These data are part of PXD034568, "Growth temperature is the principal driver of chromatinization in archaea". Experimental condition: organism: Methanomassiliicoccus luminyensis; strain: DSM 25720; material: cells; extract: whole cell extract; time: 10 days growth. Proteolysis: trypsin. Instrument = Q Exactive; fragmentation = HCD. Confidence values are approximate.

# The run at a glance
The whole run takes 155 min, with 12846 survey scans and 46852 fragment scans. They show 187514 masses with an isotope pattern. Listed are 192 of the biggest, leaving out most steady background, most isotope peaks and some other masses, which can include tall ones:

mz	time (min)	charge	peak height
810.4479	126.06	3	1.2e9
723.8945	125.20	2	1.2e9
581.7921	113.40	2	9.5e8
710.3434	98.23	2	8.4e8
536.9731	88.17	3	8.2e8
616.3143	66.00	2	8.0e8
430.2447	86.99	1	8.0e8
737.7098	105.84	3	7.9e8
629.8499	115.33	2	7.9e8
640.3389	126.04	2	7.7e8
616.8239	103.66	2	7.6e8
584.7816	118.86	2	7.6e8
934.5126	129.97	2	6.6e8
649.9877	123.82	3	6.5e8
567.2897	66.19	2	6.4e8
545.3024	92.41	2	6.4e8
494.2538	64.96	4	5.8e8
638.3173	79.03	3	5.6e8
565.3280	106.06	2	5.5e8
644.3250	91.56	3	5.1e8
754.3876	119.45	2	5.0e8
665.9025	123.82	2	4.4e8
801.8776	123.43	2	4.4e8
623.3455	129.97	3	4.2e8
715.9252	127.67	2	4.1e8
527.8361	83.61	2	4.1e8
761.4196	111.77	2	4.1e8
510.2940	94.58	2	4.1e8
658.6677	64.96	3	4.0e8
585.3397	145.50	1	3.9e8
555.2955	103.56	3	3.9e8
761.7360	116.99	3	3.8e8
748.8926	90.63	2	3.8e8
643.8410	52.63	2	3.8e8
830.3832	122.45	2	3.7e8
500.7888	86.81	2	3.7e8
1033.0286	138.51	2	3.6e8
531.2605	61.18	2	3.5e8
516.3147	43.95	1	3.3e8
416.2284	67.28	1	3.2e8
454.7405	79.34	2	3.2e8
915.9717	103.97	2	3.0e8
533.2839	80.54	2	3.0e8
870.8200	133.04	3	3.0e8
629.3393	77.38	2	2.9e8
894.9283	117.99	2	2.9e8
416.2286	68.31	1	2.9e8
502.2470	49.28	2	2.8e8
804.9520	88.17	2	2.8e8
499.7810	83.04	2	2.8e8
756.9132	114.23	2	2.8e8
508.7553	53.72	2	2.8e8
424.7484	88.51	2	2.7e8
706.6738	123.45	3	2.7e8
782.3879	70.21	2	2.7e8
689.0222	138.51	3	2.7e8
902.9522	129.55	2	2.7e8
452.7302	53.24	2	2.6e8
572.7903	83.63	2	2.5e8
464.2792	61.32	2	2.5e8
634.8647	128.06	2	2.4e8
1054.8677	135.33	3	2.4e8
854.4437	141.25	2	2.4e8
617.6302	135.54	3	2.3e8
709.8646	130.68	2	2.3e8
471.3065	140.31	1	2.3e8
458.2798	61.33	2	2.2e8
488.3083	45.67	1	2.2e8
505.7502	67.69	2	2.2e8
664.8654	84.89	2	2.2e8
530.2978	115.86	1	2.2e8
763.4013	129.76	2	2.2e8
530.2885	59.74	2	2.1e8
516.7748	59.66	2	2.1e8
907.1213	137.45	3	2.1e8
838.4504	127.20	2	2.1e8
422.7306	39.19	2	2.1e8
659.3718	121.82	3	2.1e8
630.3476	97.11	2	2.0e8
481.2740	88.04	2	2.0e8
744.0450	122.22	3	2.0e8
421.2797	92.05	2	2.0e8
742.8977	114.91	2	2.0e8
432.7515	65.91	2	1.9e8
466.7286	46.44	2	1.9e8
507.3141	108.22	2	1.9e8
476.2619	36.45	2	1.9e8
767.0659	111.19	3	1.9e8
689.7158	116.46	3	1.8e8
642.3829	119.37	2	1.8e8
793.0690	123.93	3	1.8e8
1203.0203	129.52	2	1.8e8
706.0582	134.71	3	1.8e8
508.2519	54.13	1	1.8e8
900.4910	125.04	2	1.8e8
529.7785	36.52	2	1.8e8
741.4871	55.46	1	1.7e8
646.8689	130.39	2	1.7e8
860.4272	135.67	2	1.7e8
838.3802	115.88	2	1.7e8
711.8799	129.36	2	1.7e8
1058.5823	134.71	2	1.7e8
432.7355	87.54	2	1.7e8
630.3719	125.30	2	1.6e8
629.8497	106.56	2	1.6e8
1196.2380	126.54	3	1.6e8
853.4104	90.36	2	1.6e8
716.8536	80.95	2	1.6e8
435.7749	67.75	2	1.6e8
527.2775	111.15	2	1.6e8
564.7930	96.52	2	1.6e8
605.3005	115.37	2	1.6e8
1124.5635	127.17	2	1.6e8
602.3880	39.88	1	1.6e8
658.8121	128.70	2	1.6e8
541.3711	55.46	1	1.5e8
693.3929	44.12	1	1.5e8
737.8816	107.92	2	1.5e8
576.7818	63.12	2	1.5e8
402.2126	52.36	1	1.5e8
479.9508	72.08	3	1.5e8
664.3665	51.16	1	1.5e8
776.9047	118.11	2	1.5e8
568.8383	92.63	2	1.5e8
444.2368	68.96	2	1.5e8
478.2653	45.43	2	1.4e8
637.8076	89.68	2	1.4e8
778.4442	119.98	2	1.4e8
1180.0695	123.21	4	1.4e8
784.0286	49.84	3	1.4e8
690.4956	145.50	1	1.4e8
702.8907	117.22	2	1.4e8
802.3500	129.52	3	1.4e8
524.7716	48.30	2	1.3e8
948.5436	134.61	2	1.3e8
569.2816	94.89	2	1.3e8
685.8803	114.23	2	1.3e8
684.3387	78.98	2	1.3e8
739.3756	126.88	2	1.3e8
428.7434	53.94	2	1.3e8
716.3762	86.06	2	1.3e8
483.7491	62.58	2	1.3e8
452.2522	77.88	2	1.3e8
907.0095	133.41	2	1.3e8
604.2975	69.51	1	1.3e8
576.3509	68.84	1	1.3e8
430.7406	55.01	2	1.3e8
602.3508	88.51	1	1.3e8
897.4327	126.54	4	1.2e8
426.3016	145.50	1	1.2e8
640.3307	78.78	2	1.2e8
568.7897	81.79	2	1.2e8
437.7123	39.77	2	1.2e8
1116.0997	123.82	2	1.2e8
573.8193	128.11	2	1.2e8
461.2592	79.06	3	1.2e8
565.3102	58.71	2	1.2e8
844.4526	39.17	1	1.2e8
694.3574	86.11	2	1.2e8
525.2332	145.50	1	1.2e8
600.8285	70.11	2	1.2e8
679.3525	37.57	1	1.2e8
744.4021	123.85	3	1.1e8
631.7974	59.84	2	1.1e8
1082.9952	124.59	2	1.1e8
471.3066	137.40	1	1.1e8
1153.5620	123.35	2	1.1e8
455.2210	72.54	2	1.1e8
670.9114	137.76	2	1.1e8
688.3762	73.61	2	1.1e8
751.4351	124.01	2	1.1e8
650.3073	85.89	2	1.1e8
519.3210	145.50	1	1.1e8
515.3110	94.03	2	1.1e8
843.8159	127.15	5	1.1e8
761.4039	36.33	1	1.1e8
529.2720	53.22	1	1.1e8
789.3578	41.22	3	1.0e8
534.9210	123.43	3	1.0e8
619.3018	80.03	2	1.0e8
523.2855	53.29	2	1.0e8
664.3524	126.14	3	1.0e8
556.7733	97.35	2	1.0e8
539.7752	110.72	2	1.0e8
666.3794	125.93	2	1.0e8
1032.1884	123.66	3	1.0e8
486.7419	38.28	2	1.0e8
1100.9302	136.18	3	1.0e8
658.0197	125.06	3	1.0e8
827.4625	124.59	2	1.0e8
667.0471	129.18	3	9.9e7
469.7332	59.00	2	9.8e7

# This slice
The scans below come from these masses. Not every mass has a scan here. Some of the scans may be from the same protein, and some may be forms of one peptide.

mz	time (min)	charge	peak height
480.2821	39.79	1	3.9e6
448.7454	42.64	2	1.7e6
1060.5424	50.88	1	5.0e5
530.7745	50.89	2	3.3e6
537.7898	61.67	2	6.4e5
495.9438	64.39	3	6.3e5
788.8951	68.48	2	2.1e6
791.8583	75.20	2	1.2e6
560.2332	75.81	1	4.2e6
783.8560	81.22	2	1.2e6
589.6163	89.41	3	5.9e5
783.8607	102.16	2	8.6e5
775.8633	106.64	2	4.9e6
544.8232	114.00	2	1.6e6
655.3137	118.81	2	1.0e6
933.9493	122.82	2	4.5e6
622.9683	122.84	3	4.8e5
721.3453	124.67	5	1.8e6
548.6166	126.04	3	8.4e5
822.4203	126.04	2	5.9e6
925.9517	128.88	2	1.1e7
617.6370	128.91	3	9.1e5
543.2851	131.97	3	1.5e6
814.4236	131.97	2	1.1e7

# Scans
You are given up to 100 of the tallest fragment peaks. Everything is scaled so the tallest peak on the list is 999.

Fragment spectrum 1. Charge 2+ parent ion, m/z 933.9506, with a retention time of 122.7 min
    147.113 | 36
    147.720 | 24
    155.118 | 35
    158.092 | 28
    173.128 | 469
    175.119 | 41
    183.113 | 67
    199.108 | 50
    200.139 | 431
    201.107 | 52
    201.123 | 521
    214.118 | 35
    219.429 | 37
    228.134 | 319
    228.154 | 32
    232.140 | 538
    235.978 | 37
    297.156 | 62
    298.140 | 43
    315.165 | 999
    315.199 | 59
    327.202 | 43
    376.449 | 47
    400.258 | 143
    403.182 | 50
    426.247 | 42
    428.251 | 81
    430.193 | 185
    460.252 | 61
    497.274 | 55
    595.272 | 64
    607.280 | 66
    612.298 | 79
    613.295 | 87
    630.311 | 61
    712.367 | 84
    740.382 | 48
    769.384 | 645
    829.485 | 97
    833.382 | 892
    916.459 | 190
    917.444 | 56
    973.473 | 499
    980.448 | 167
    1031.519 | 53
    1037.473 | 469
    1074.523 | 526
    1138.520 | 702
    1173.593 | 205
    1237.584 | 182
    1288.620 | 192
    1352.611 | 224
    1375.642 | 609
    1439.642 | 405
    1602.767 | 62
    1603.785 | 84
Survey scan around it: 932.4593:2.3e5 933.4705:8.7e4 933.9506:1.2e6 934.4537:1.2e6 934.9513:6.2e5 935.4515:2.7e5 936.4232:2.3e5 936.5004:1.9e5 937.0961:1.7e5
Fragment ions: y1-NH3 = 158.092, a2 = 173.128, y1 = 175.119, b2-H2O = 183.113, b2 = 201.123, internal VN = 214.118, y2 = 232.140, b3-H2O = 297.156, b3-NH3 = 298.140, b3 = 315.165, y4 = 460.252, y7-CH4SO = 769.384, y7 = 833.382, y9-CH4SO = 973.473, y8 = 980.448, y9 = 1037.473, y10-CH4SO = 1074.523, y10 = 1138.520, y15-CH4SO = 1602.767
Candidates: {"TVNVSDITGFPEM[+15.9949]LDGR": "99%"}
From: IMP cyclohydrolase /phosphoribosylaminoimidazolecarboxamide formyltransferase (MMINT_00450, R9T711, Methanomassiliicoccus intestinalis)

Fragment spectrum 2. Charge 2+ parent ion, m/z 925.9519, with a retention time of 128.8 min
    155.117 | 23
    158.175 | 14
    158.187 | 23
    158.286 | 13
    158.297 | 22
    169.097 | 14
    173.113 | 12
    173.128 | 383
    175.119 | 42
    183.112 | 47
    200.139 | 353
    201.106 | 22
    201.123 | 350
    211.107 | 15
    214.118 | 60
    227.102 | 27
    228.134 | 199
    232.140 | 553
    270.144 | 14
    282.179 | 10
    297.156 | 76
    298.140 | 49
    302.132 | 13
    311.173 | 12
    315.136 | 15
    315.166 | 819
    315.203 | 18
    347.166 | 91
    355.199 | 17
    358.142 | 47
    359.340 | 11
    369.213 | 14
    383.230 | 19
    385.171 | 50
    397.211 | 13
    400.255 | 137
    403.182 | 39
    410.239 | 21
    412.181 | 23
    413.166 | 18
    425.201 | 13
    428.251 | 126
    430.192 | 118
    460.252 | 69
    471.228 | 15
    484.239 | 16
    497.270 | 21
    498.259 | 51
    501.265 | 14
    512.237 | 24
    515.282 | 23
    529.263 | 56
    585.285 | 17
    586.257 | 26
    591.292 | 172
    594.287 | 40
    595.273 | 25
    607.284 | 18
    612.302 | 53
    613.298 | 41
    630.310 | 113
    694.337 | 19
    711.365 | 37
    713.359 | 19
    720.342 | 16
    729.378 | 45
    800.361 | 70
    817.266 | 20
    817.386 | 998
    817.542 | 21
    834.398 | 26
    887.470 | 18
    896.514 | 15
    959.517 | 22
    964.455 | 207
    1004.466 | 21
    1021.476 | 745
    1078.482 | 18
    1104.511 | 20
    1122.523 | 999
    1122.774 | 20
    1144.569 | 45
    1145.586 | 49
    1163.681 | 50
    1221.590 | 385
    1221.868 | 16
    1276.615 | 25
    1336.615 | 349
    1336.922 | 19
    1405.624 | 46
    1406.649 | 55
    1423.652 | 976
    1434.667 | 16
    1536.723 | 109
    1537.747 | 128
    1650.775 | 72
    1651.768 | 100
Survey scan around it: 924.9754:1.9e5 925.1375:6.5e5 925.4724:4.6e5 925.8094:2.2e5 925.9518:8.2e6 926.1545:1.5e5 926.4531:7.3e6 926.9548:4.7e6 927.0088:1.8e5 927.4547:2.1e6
Relative to scan 1, the neutral mass is about 16.00 Da lighter. Recurring here: scan 1's b2, b3, y1, y2 and y4. Shifted by that mass: that scan's y7 to 817.386, y8 to 964.455, y9 to 1021.476, y10 to 1122.523.
Fragment ions: a2 = 173.128, y1 = 175.119, b2-H2O = 183.112, b2 = 201.123, internal VN = 214.118, internal PE = 227.102, y2 = 232.140, b3-H2O = 297.156, b3-NH3 = 298.140, internal VSD = 302.132, b3 = 315.166, y3 = 347.166, internal PEM = 358.142, b4-NH3 = 397.211, y4 = 460.252, internal PEML = 471.228, b5-NH3 = 484.239, b5 = 501.265, internal PEMLD = 586.257, y5 = 591.292, b7-H2O = 711.365, b7 = 729.378, y7-NH3 = 800.361, y7 = 817.386, y8 = 964.455, y9 = 1021.476, y10-H2O = 1104.511, y10 = 1122.523, y14 = 1536.723, y15 = 1650.775, y15 isotope = 1651.768
Candidates: {"TVNVSDITGFPEMLDGR": "99%"}
From: IMP cyclohydrolase /phosphoribosylaminoimidazolecarboxamide formyltransferase (MMINT_00450, R9T711, Methanomassiliicoccus intestinalis)

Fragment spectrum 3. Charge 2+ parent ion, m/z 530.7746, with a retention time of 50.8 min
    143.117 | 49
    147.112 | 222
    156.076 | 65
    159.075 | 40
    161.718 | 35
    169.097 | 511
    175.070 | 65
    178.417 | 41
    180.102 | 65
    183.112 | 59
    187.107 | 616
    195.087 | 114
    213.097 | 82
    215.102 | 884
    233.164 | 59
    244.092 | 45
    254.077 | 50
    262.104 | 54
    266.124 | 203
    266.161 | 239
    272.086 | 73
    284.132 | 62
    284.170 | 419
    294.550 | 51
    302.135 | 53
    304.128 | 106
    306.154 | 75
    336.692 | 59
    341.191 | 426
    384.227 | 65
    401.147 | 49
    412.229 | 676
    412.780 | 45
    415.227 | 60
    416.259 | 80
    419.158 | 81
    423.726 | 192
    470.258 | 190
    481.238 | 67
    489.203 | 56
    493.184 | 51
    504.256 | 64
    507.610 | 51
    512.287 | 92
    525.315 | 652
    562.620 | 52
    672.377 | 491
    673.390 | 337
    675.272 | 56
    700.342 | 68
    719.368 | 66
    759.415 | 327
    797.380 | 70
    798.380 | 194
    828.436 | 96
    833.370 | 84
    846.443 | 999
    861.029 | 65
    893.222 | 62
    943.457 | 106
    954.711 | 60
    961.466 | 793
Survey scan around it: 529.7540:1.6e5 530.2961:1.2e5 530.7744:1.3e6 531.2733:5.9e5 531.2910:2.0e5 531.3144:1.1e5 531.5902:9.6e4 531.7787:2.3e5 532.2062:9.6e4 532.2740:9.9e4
Fragment ions: y1 = 147.112, internal SS = 175.070, a2 = 187.107, internal GH = 195.087, b2 = 215.102, internal AGH = 266.124, y2-H2O = 266.161, y2 = 284.170, b3 = 302.135, y6 2+ = 336.692, y3 = 341.191, y4 = 412.229, y8 2+ = 423.726, y9 2+ = 481.238, y5 = 525.315, y6 = 672.377, y7 = 759.415, y8-H2O = 828.436, y8 = 846.443, y9-H2O = 943.457, y9 = 961.466
Candidates: {"VDSSFIAGHK": "99%"}
From: IMP cyclohydrolase /phosphoribosylaminoimidazolecarboxamide formyltransferase (MMINT_00450, R9T711, Methanomassiliicoccus intestinalis)

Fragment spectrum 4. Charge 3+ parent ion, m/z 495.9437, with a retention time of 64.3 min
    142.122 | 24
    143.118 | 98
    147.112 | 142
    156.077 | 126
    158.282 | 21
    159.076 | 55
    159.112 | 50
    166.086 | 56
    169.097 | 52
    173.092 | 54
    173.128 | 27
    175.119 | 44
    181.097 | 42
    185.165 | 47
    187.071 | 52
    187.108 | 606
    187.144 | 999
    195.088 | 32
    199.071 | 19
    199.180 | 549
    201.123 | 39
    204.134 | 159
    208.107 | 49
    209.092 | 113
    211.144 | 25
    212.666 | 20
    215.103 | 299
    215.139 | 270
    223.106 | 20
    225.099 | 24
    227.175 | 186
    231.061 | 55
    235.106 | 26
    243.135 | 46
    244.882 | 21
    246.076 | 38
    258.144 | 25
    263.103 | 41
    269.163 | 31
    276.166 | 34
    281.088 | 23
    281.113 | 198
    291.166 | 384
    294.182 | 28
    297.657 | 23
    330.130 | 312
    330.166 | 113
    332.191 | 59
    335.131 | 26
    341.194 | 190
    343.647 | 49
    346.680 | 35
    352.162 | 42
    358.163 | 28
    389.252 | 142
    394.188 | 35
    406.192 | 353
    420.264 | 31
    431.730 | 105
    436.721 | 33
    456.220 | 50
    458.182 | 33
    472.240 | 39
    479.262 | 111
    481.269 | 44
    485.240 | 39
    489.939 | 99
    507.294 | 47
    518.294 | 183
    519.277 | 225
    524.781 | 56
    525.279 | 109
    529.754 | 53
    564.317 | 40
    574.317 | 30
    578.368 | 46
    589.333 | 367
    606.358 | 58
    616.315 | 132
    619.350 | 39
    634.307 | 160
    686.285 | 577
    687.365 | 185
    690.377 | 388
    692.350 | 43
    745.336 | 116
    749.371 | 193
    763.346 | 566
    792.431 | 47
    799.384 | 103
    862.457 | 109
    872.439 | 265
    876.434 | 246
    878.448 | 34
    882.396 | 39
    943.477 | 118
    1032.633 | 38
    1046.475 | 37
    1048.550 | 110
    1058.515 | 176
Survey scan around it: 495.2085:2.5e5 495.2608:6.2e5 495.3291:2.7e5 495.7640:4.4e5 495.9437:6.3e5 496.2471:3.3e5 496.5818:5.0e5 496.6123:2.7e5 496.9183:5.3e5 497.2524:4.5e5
Fragment ions: y1 = 147.112, y2-NH3 = 187.108, y2 = 204.134, b2-H2O = 208.107, b2-NH3 = 209.092, y3 = 341.194, y6 2+ = 346.680, b4-H2O = 420.264, y8 2+ = 431.730, y4 = 456.220, y9 2+ = 481.269, prec-H2O 3+ = 489.939, b5-H2O = 507.294, y10 2+ = 524.781, b11-H2O 2+ = 564.317, y11 2+ = 574.317, b6-H2O = 606.358, y6 = 692.350, y7 = 749.371, y8 = 862.457, y10 = 1048.550
Candidates: {"QPIVSVLGHVDHGK": "99%"}
From: Probable translation initiation factor IF-2 (infB, R9T8A9, Methanomassiliicoccus intestinalis)

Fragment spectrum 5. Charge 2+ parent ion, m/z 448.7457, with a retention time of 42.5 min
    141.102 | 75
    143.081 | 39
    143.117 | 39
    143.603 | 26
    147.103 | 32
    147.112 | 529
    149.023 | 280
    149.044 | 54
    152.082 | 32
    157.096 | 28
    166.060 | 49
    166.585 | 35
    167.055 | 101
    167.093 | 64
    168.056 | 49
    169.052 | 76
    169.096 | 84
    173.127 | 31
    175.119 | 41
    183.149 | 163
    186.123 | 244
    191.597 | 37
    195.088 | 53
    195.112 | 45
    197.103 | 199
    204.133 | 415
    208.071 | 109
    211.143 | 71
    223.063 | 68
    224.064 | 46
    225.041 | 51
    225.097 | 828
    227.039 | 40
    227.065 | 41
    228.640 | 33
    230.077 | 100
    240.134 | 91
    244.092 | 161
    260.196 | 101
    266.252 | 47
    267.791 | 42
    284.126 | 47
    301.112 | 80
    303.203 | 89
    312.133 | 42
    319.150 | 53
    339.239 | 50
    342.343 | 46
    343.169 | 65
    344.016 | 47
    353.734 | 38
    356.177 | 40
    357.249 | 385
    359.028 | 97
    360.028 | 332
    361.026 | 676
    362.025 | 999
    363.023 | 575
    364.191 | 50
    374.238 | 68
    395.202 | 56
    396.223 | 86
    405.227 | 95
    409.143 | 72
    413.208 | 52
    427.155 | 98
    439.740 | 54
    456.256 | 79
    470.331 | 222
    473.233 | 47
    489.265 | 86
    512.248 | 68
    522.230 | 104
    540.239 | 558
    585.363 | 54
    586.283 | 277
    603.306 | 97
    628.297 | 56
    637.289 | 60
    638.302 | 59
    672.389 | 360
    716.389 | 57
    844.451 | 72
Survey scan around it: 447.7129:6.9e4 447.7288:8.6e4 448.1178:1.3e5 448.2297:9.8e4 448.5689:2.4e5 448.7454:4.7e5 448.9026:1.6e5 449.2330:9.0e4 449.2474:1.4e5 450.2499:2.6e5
Fragment ions: y1 = 147.112, a2 = 197.103, b2 = 225.097, y2 = 260.196, b3 = 312.133, b6 2+ = 319.150, y3-H2O = 339.239, y3 = 357.249, y7-H2O 2+ = 396.223, y7 2+ = 405.227, b4-H2O = 409.143, b4 = 427.155, prec-H2O 2+ = 439.740, y4 = 470.331, a5 = 512.248, b5-H2O = 522.230, b5 = 540.239, y5 = 585.363, b6 = 637.289, y6 = 672.389
Candidates: {"SHSDLPLK": "99%"}
From: Proline--tRNA ligase (proS, R9T8W0, Methanomassiliicoccus intestinalis)

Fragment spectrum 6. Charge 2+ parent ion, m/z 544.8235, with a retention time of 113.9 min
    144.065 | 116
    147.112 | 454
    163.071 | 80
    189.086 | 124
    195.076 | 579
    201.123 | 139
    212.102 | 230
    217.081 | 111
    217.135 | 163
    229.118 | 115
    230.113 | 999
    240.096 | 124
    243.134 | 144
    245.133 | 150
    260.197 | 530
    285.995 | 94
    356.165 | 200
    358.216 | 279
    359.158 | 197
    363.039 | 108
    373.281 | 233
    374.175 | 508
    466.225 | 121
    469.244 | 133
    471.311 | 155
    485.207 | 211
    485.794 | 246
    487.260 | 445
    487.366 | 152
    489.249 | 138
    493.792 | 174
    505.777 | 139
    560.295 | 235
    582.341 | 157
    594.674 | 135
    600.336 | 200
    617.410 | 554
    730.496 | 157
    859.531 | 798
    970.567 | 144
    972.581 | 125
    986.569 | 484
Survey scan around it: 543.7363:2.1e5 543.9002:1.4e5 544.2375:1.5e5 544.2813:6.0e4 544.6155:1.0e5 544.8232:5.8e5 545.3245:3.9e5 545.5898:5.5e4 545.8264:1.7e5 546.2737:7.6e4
Fragment ions: y1 = 147.112, b2-H2O = 212.102, internal IM-CO = 217.135, b2 = 230.113, internal EI = 243.134, internal IM = 245.133, y2 = 260.197, internal EIM-H2O = 356.165, internal IML = 358.216, b3 = 359.158, y3 = 373.281, internal EIM = 374.175, y8-NH3 2+ = 485.794, internal EIML = 487.260, y5 = 617.410, y6 = 730.496, y7 = 859.531, y8-NH3 = 970.567
Candidates: {"TQEIMLLLK": "90%"}
From: Protein similar to polyadenylation specificity factor (MMALV_01760, M9SH96, Methanomethylophilus alvi)

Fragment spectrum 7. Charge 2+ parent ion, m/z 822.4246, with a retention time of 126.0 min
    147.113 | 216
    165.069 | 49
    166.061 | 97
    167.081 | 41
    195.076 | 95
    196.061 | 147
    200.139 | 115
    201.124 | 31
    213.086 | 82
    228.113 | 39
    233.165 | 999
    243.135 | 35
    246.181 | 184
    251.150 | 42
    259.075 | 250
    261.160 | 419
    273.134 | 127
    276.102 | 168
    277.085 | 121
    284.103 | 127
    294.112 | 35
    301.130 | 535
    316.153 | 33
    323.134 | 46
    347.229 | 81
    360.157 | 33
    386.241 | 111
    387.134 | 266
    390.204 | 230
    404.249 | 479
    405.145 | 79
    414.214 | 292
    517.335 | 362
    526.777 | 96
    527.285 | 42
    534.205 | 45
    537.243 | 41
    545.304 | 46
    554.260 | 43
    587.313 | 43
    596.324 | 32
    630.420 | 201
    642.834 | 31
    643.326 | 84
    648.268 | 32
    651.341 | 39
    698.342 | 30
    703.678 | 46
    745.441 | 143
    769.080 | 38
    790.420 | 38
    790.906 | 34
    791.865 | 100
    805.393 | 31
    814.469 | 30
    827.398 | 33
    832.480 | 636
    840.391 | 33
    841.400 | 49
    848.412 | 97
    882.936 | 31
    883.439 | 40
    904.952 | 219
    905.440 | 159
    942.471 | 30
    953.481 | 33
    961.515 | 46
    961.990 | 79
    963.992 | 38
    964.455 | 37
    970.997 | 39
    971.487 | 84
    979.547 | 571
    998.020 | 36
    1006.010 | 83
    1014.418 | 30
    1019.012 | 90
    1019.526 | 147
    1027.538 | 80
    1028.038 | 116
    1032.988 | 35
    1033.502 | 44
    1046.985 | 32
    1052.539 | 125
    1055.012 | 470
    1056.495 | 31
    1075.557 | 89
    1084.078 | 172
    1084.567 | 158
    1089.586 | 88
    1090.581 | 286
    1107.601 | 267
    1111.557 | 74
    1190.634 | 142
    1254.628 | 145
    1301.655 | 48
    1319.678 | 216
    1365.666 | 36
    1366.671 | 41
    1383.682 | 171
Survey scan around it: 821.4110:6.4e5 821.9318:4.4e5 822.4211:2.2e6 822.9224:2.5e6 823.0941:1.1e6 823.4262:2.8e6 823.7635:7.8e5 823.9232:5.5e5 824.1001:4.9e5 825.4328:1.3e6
Fragment ions: y1 = 147.113, internal TV = 201.124, a2 = 233.165, internal IE = 243.135, y2 = 246.181, internal EM[+15.9949]-H2O = 259.075, b2 = 261.160, internal M[+15.9949]Q = 276.102, internal EM[+15.9949] = 277.085, internal SDI = 316.153, y3 = 347.229, y4-H2O = 386.241, internal EM[+15.9949]Q-H2O = 387.134, b3 = 390.204, y4 = 404.249, internal EM[+15.9949]Q = 405.145, y5 = 517.335, b4 = 537.243, y10-H2O 2+ = 545.304, y6 = 630.420, b5-NH3 = 648.268, y7 = 745.441, prec-CH4SO 2+ = 790.420, y8-H2O = 814.469, y8 = 832.480, y9 = 979.547, b8 = 1014.418, y10-H2O = 1089.586, y10-NH3 = 1090.581, y10 = 1107.601, y11 = 1254.628, y12-CH4SO = 1319.678, y12-H2O = 1365.666, y12-NH3 = 1366.671, y12 = 1383.682
Candidates: {"FIEM[+15.9949]QFSDILGTVK": "99%"}
From: Glutamine synthetase, type I (MMINT_03850, R9T811, Methanomassiliicoccus intestinalis)

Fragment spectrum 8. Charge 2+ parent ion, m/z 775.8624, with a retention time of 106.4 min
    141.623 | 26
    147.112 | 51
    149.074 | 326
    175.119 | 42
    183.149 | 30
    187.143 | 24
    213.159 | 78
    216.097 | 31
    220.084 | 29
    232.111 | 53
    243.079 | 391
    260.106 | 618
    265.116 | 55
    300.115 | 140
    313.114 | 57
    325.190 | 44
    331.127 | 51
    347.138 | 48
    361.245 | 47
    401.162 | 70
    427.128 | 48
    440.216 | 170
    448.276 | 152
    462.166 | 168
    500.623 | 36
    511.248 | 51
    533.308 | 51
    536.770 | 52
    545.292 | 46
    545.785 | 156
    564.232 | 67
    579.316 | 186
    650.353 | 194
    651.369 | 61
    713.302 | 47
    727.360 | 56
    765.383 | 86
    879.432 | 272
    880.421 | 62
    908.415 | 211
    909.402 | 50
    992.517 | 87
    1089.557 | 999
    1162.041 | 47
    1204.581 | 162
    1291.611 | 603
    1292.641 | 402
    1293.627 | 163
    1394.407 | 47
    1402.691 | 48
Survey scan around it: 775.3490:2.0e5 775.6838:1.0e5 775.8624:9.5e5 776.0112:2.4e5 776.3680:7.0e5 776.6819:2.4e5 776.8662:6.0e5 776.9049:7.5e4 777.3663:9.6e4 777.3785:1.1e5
Fragment ions: y1 = 147.112, internal QS = 216.097, a2 = 232.111, b2-NH3 = 243.079, b2 = 260.106, b3 = 347.138, y3 = 361.245, y8 2+ = 440.216, y4 = 448.276, b4 = 462.166, internal PLNDA = 511.248, y10-NH3 2+ = 536.770, y10 2+ = 545.292, y5 = 579.316, y6 = 650.353, y7 = 765.383, y8 = 879.432, y9 = 992.517, y10 = 1089.557, y11 = 1204.581, y12 = 1291.611
Candidates: {"MQSDPLNDAMSTIK": "99%"}
From: Small ribosomal subunit protein uS8 (rps8p, R9T5J3, Methanomassiliicoccus intestinalis)

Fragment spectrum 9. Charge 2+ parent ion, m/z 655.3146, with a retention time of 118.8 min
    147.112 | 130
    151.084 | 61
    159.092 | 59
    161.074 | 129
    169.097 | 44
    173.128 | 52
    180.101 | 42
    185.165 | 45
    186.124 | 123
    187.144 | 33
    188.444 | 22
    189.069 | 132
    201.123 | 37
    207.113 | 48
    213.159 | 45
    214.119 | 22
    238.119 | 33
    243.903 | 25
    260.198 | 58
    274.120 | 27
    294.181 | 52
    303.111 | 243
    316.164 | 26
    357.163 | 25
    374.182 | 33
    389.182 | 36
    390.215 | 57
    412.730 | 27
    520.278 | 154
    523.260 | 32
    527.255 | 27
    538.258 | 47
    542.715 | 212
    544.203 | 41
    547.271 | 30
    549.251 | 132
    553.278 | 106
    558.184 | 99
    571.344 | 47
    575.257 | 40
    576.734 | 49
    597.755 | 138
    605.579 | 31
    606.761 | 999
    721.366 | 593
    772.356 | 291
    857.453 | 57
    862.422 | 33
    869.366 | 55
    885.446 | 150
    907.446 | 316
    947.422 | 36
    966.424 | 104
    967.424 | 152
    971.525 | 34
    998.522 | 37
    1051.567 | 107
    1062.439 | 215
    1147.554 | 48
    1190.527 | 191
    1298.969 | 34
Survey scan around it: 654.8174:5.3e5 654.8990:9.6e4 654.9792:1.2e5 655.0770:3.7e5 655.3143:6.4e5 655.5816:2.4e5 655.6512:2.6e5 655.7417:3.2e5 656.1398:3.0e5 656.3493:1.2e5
Fragment ions: y1 = 147.112, imm(W) = 159.092, a2 = 161.074, b2 = 189.069, b3 = 303.111, y2-NH3 = 316.164, internal PAYG = 389.182, y3 = 390.215, y4 = 553.278, internal PAYGW = 575.257, y6 = 721.366, y7 = 907.446
Candidates: {"GMNVWPAYGWK isolated at M+1": "99%"}
From: Proline--tRNA ligase (proS, R9T8W0, Methanomassiliicoccus intestinalis)

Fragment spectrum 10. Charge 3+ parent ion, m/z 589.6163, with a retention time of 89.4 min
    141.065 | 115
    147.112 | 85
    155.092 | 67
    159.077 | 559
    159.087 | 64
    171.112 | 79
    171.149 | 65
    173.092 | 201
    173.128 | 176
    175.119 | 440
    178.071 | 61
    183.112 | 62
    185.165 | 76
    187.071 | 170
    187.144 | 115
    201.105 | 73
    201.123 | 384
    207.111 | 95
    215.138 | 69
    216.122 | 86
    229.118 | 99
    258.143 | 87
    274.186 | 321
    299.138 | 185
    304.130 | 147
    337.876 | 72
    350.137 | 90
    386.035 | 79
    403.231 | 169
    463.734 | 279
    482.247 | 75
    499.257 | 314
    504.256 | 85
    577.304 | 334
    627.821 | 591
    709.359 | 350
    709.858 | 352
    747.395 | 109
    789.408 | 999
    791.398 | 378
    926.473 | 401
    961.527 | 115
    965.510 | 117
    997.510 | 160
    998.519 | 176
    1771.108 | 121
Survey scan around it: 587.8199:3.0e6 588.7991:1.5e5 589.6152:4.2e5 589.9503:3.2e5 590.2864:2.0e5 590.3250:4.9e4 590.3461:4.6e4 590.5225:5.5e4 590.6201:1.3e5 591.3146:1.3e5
Fragment ions: no assignments
Candidates: no peptide assigned

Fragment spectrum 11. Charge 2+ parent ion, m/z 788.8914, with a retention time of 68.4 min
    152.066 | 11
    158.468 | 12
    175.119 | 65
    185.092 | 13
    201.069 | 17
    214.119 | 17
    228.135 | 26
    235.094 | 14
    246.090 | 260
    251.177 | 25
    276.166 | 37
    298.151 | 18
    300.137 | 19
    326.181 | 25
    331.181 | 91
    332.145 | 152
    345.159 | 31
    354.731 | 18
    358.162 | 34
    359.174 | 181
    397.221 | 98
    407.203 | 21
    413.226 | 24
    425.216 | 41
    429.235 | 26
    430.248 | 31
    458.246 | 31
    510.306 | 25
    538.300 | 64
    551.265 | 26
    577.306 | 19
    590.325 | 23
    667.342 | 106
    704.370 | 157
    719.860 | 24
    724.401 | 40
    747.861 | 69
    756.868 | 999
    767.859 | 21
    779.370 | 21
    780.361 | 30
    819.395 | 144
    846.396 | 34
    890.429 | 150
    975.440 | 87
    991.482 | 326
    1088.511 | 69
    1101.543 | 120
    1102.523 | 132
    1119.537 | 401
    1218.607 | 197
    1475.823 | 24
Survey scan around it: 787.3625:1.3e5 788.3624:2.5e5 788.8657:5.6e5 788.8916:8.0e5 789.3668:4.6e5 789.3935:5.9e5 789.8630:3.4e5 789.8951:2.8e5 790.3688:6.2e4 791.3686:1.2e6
Fragment ions: no assignments
Candidates: none found

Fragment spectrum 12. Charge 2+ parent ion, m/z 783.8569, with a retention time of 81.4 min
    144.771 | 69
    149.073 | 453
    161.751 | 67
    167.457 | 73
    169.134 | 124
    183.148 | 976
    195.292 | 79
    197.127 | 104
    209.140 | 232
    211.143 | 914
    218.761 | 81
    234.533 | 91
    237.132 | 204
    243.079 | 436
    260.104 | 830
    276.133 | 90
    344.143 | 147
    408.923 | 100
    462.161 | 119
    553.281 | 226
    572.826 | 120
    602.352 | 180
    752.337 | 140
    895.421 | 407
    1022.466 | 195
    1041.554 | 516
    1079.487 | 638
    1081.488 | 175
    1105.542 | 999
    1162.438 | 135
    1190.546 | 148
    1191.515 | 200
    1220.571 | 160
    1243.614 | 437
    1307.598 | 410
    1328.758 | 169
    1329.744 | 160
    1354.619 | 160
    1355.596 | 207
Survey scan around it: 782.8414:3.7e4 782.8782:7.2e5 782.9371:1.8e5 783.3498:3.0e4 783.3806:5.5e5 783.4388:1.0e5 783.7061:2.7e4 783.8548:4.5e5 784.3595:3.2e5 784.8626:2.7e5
Relative to scan 8, this peptide measures about 15.99 Da heavier. The peaks in common include scan 8's b2 and b4. Shifted by that mass, divided by the ion's charge: that scan's y8 to 895.421, y10 to 1105.542, y10 2+ to 553.281, y11 to 1220.571, y12 to 1307.598.
Fragment ions: b2-NH3 = 243.079, b2 = 260.104, b4 = 462.161, y10 2+ = 553.281, y8 = 895.421, y10-CH4SO = 1041.554, y10 = 1105.542, y11 = 1220.571, y12 = 1307.598
Candidates: {"MQSDPLNDAM[+15.9949]STIK": "90%"}
From: Small ribosomal subunit protein uS8 (rps8p, R9T5J3, Methanomassiliicoccus intestinalis)

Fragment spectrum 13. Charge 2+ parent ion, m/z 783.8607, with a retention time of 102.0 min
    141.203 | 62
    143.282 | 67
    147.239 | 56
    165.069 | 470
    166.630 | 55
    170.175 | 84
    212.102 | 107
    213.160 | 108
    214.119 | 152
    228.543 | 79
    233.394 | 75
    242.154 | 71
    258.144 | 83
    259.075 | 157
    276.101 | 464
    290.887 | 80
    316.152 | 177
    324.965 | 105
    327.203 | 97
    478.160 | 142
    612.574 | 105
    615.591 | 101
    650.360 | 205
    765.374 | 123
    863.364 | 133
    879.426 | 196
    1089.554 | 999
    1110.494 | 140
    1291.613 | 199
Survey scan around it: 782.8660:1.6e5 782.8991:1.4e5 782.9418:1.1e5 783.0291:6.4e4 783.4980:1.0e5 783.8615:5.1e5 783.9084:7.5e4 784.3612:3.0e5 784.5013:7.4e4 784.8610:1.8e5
Relative to scan 8, this peptide measures about 16.00 Da heavier. Recurring here: scan 8's y6, y7, y8, y10 and y12. Moved by the same mass: that scan's b2 to 276.101, b4 to 478.160.
Fragment ions: b2-CH4SO = 212.102, b2-NH3 = 259.075, b2 = 276.101, b4 = 478.160, y6 = 650.360, y7 = 765.374, y8 = 879.426, y10 = 1089.554, y12 = 1291.613
Candidates: {"M[+15.9949]QSDPLNDAMSTIK": "90%"}
From: Small ribosomal subunit protein uS8 (rps8p, R9T5J3, Methanomassiliicoccus intestinalis)

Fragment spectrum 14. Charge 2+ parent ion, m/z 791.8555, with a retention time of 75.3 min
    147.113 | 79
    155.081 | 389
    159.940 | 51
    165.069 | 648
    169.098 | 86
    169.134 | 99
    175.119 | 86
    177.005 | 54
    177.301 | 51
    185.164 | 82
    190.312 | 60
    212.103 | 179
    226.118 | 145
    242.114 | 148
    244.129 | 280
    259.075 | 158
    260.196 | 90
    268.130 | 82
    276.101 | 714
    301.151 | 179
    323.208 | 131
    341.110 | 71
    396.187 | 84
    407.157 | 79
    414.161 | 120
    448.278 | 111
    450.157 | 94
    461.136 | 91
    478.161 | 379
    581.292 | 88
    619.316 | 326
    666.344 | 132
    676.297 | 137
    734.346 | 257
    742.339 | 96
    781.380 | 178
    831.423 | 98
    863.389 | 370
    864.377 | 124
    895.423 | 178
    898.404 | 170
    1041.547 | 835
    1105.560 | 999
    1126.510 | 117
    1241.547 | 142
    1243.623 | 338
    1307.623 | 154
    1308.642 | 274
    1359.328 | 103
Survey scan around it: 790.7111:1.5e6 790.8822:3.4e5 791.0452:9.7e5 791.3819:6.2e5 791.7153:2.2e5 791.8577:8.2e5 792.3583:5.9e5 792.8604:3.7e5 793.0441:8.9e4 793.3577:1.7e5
Relative to scan 13, this peptide measures about 15.99 Da heavier. Recurring here: that scan's b2 and b4. Moved by the same mass: that scan's y6 to 666.344, y7 to 781.380, y8 to 895.423, y10 to 1105.560, y12 to 1307.623.
Fragment ions: y1 = 147.113, b2-CH4SO = 212.103, b2-NH3 = 259.075, y2 = 260.196, b2 = 276.101, internal AM[+15.9949]ST = 407.157, b4-CH4SO = 414.161, y4 = 448.278, b4-NH3 = 461.136, b4 = 478.161, y6 = 666.344, y7 = 781.380, y8-CH4SO = 831.423, y8 = 895.423, y10 = 1105.560, y12-CH4SO = 1243.623, y12 = 1307.623
Candidates: {"M[+15.9949]QSDPLNDAM[+15.9949]STIK": "99%"}
From: Small ribosomal subunit protein uS8 (rps8p, R9T5J3, Methanomassiliicoccus intestinalis)

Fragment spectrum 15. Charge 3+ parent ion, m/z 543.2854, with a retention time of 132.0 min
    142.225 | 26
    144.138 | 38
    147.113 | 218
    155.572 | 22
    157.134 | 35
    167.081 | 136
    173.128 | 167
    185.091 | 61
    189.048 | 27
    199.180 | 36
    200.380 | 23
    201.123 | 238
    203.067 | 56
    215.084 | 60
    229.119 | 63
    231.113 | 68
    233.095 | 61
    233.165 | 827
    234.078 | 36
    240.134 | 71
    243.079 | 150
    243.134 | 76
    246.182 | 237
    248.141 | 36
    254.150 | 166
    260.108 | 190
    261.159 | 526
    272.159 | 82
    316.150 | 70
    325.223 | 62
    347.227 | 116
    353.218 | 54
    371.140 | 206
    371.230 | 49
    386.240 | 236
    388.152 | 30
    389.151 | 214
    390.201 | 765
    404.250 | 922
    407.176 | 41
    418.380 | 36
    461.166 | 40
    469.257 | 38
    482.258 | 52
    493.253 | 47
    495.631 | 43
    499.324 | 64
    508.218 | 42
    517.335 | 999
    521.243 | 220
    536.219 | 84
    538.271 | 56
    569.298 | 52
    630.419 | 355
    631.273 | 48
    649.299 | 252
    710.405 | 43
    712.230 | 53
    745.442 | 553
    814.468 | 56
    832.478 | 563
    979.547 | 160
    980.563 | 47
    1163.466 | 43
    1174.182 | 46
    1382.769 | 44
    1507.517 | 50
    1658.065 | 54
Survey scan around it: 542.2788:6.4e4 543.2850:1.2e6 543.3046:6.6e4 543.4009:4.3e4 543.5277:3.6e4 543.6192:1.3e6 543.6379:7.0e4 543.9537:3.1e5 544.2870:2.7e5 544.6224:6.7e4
Compared with scan 7, the neutral mass is about 16.00 Da lighter. Shared peaks include scan 7's y2, y3, y4, y5, y6, y7, y8 and y9. Moved by the same mass: scan 7's b4 to 521.243.
Fragment ions: y1 = 147.113, internal TV-CO = 173.128, internal TV = 201.123, internal SD = 203.067, internal DI = 229.119, a2 = 233.165, internal IE = 243.134, y2 = 246.182, internal LGT-H2O = 254.150, internal MQ = 260.108, b2 = 261.159, internal LGT = 272.159, internal SDI = 316.150, y3 = 347.227, internal EMQ-H2O = 371.140, internal LGTV = 371.230, y4-H2O = 386.240, internal EMQ = 389.151, b3 = 390.201, y4 = 404.250, internal MQF = 407.176, y5-H2O = 499.324, y5 = 517.335, b4 = 521.243, internal EMQF = 536.219, y6 = 630.419, b5 = 649.299, y7 = 745.442, y8-H2O = 814.468, y8 = 832.478, y9 = 979.547
Candidates: {"FIEMQFSDILGTVK": "99%"}
From: Glutamine synthetase, type I (MMINT_03850, R9T811, Methanomassiliicoccus intestinalis)

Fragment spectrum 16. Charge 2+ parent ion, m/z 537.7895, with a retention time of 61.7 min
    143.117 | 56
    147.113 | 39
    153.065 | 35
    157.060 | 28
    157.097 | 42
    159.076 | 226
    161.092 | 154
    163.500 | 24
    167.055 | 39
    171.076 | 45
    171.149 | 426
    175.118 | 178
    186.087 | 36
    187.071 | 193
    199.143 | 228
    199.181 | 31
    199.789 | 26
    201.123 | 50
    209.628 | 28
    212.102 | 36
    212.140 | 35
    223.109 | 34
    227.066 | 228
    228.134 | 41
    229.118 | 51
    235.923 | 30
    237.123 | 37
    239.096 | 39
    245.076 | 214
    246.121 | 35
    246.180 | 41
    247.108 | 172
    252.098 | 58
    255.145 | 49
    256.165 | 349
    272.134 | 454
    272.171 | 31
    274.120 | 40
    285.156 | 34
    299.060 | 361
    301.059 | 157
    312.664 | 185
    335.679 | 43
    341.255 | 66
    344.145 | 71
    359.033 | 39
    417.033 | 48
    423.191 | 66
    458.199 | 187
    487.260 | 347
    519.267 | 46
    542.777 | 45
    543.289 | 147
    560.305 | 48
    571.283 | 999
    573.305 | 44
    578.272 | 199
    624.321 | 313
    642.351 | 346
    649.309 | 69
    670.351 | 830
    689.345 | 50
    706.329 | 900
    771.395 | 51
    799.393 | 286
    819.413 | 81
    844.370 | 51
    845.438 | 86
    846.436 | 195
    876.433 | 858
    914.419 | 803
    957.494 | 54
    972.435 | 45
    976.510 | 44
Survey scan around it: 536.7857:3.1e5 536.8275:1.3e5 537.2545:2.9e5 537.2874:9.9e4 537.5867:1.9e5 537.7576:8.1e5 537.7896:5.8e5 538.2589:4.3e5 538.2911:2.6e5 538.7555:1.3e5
Fragment ions: a2 = 171.149, y1 = 175.118, internal GAG = 186.087, b2 = 199.143, internal GIG = 228.134, b3 = 256.165, y5 = 578.272, y6 = 649.309, y7 = 706.329, y8 = 819.413, y9 = 876.433, y10-H2O = 957.494
Candidates: {"VVGIGAGQMSR": "90%"}
From: IMP cyclohydrolase /phosphoribosylaminoimidazolecarboxamide formyltransferase (MMINT_00450, R9T711, Methanomassiliicoccus intestinalis)

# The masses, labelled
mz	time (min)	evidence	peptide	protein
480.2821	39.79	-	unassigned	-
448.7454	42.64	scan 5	SHSDLPLK	proS
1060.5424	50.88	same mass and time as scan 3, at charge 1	VDSSFIAGHK	IMP cyclohydrolase /phosphoribosylaminoimidazolecarboxamide formyltransferase (R9T711)
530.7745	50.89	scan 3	VDSSFIAGHK	IMP cyclohydrolase /phosphoribosylaminoimidazolecarboxamide formyltransferase (R9T711)
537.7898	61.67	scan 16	VVGIGAGQMSR	IMP cyclohydrolase /phosphoribosylaminoimidazolecarboxamide formyltransferase (R9T711)
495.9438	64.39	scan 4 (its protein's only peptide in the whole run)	QPIVSVLGHVDHGK	infB (rests on one peptide)
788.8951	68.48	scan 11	unassigned	-
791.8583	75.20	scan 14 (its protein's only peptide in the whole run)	M[+15.9949]QSDPLNDAM[+15.9949]STIK	rps8p (rests on one peptide)
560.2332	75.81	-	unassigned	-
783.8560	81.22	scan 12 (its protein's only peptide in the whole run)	MQSDPLNDAM[+15.9949]STIK	rps8p (rests on one peptide)
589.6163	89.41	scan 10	unassigned	-
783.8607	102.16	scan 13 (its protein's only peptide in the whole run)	M[+15.9949]QSDPLNDAMSTIK	rps8p (rests on one peptide)
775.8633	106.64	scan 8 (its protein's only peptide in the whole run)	MQSDPLNDAMSTIK	rps8p (rests on one peptide)
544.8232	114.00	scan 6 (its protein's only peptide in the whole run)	TQEIMLLLK	Protein similar to polyadenylation specificity factor (M9SH96) (rests on one peptide)
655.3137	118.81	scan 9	GMNVWPAYGWK isolated at M+1	proS
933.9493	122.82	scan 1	TVNVSDITGFPEM[+15.9949]LDGR	IMP cyclohydrolase /phosphoribosylaminoimidazolecarboxamide formyltransferase (R9T711)
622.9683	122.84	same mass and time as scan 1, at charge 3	TVNVSDITGFPEM[+15.9949]LDGR	IMP cyclohydrolase /phosphoribosylaminoimidazolecarboxamide formyltransferase (R9T711)
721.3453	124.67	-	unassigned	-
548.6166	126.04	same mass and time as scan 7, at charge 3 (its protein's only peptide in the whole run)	FIEM[+15.9949]QFSDILGTVK	Glutamine synthetase, type I (R9T811) (rests on one peptide)
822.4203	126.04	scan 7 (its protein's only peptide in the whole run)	FIEM[+15.9949]QFSDILGTVK	Glutamine synthetase, type I (R9T811) (rests on one peptide)
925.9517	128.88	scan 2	TVNVSDITGFPEMLDGR	IMP cyclohydrolase /phosphoribosylaminoimidazolecarboxamide formyltransferase (R9T711)
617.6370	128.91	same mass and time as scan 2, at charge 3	TVNVSDITGFPEMLDGR	IMP cyclohydrolase /phosphoribosylaminoimidazolecarboxamide formyltransferase (R9T711)
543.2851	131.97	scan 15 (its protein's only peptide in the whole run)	FIEMQFSDILGTVK	Glutamine synthetase, type I (R9T811) (rests on one peptide)
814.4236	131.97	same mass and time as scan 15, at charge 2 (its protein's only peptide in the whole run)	FIEMQFSDILGTVK	Glutamine synthetase, type I (R9T811) (rests on one peptide)

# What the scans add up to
- Scans 1, 2, 3 and 16: 3 peptides of IMP cyclohydrolase /phosphoribosylaminoimidazolecarboxamide formyltransferase (MMINT_00450, R9T711, Methanomassiliicoccus intestinalis). These scans cover residues 48-64 and 432-452 of its 518 residues.
- Scans 5 and 9: 2 peptides of Proline--tRNA ligase (proS, R9T8W0, Methanomassiliicoccus intestinalis). These scans cover residues 32-42 and 123-130 of its 468 residues.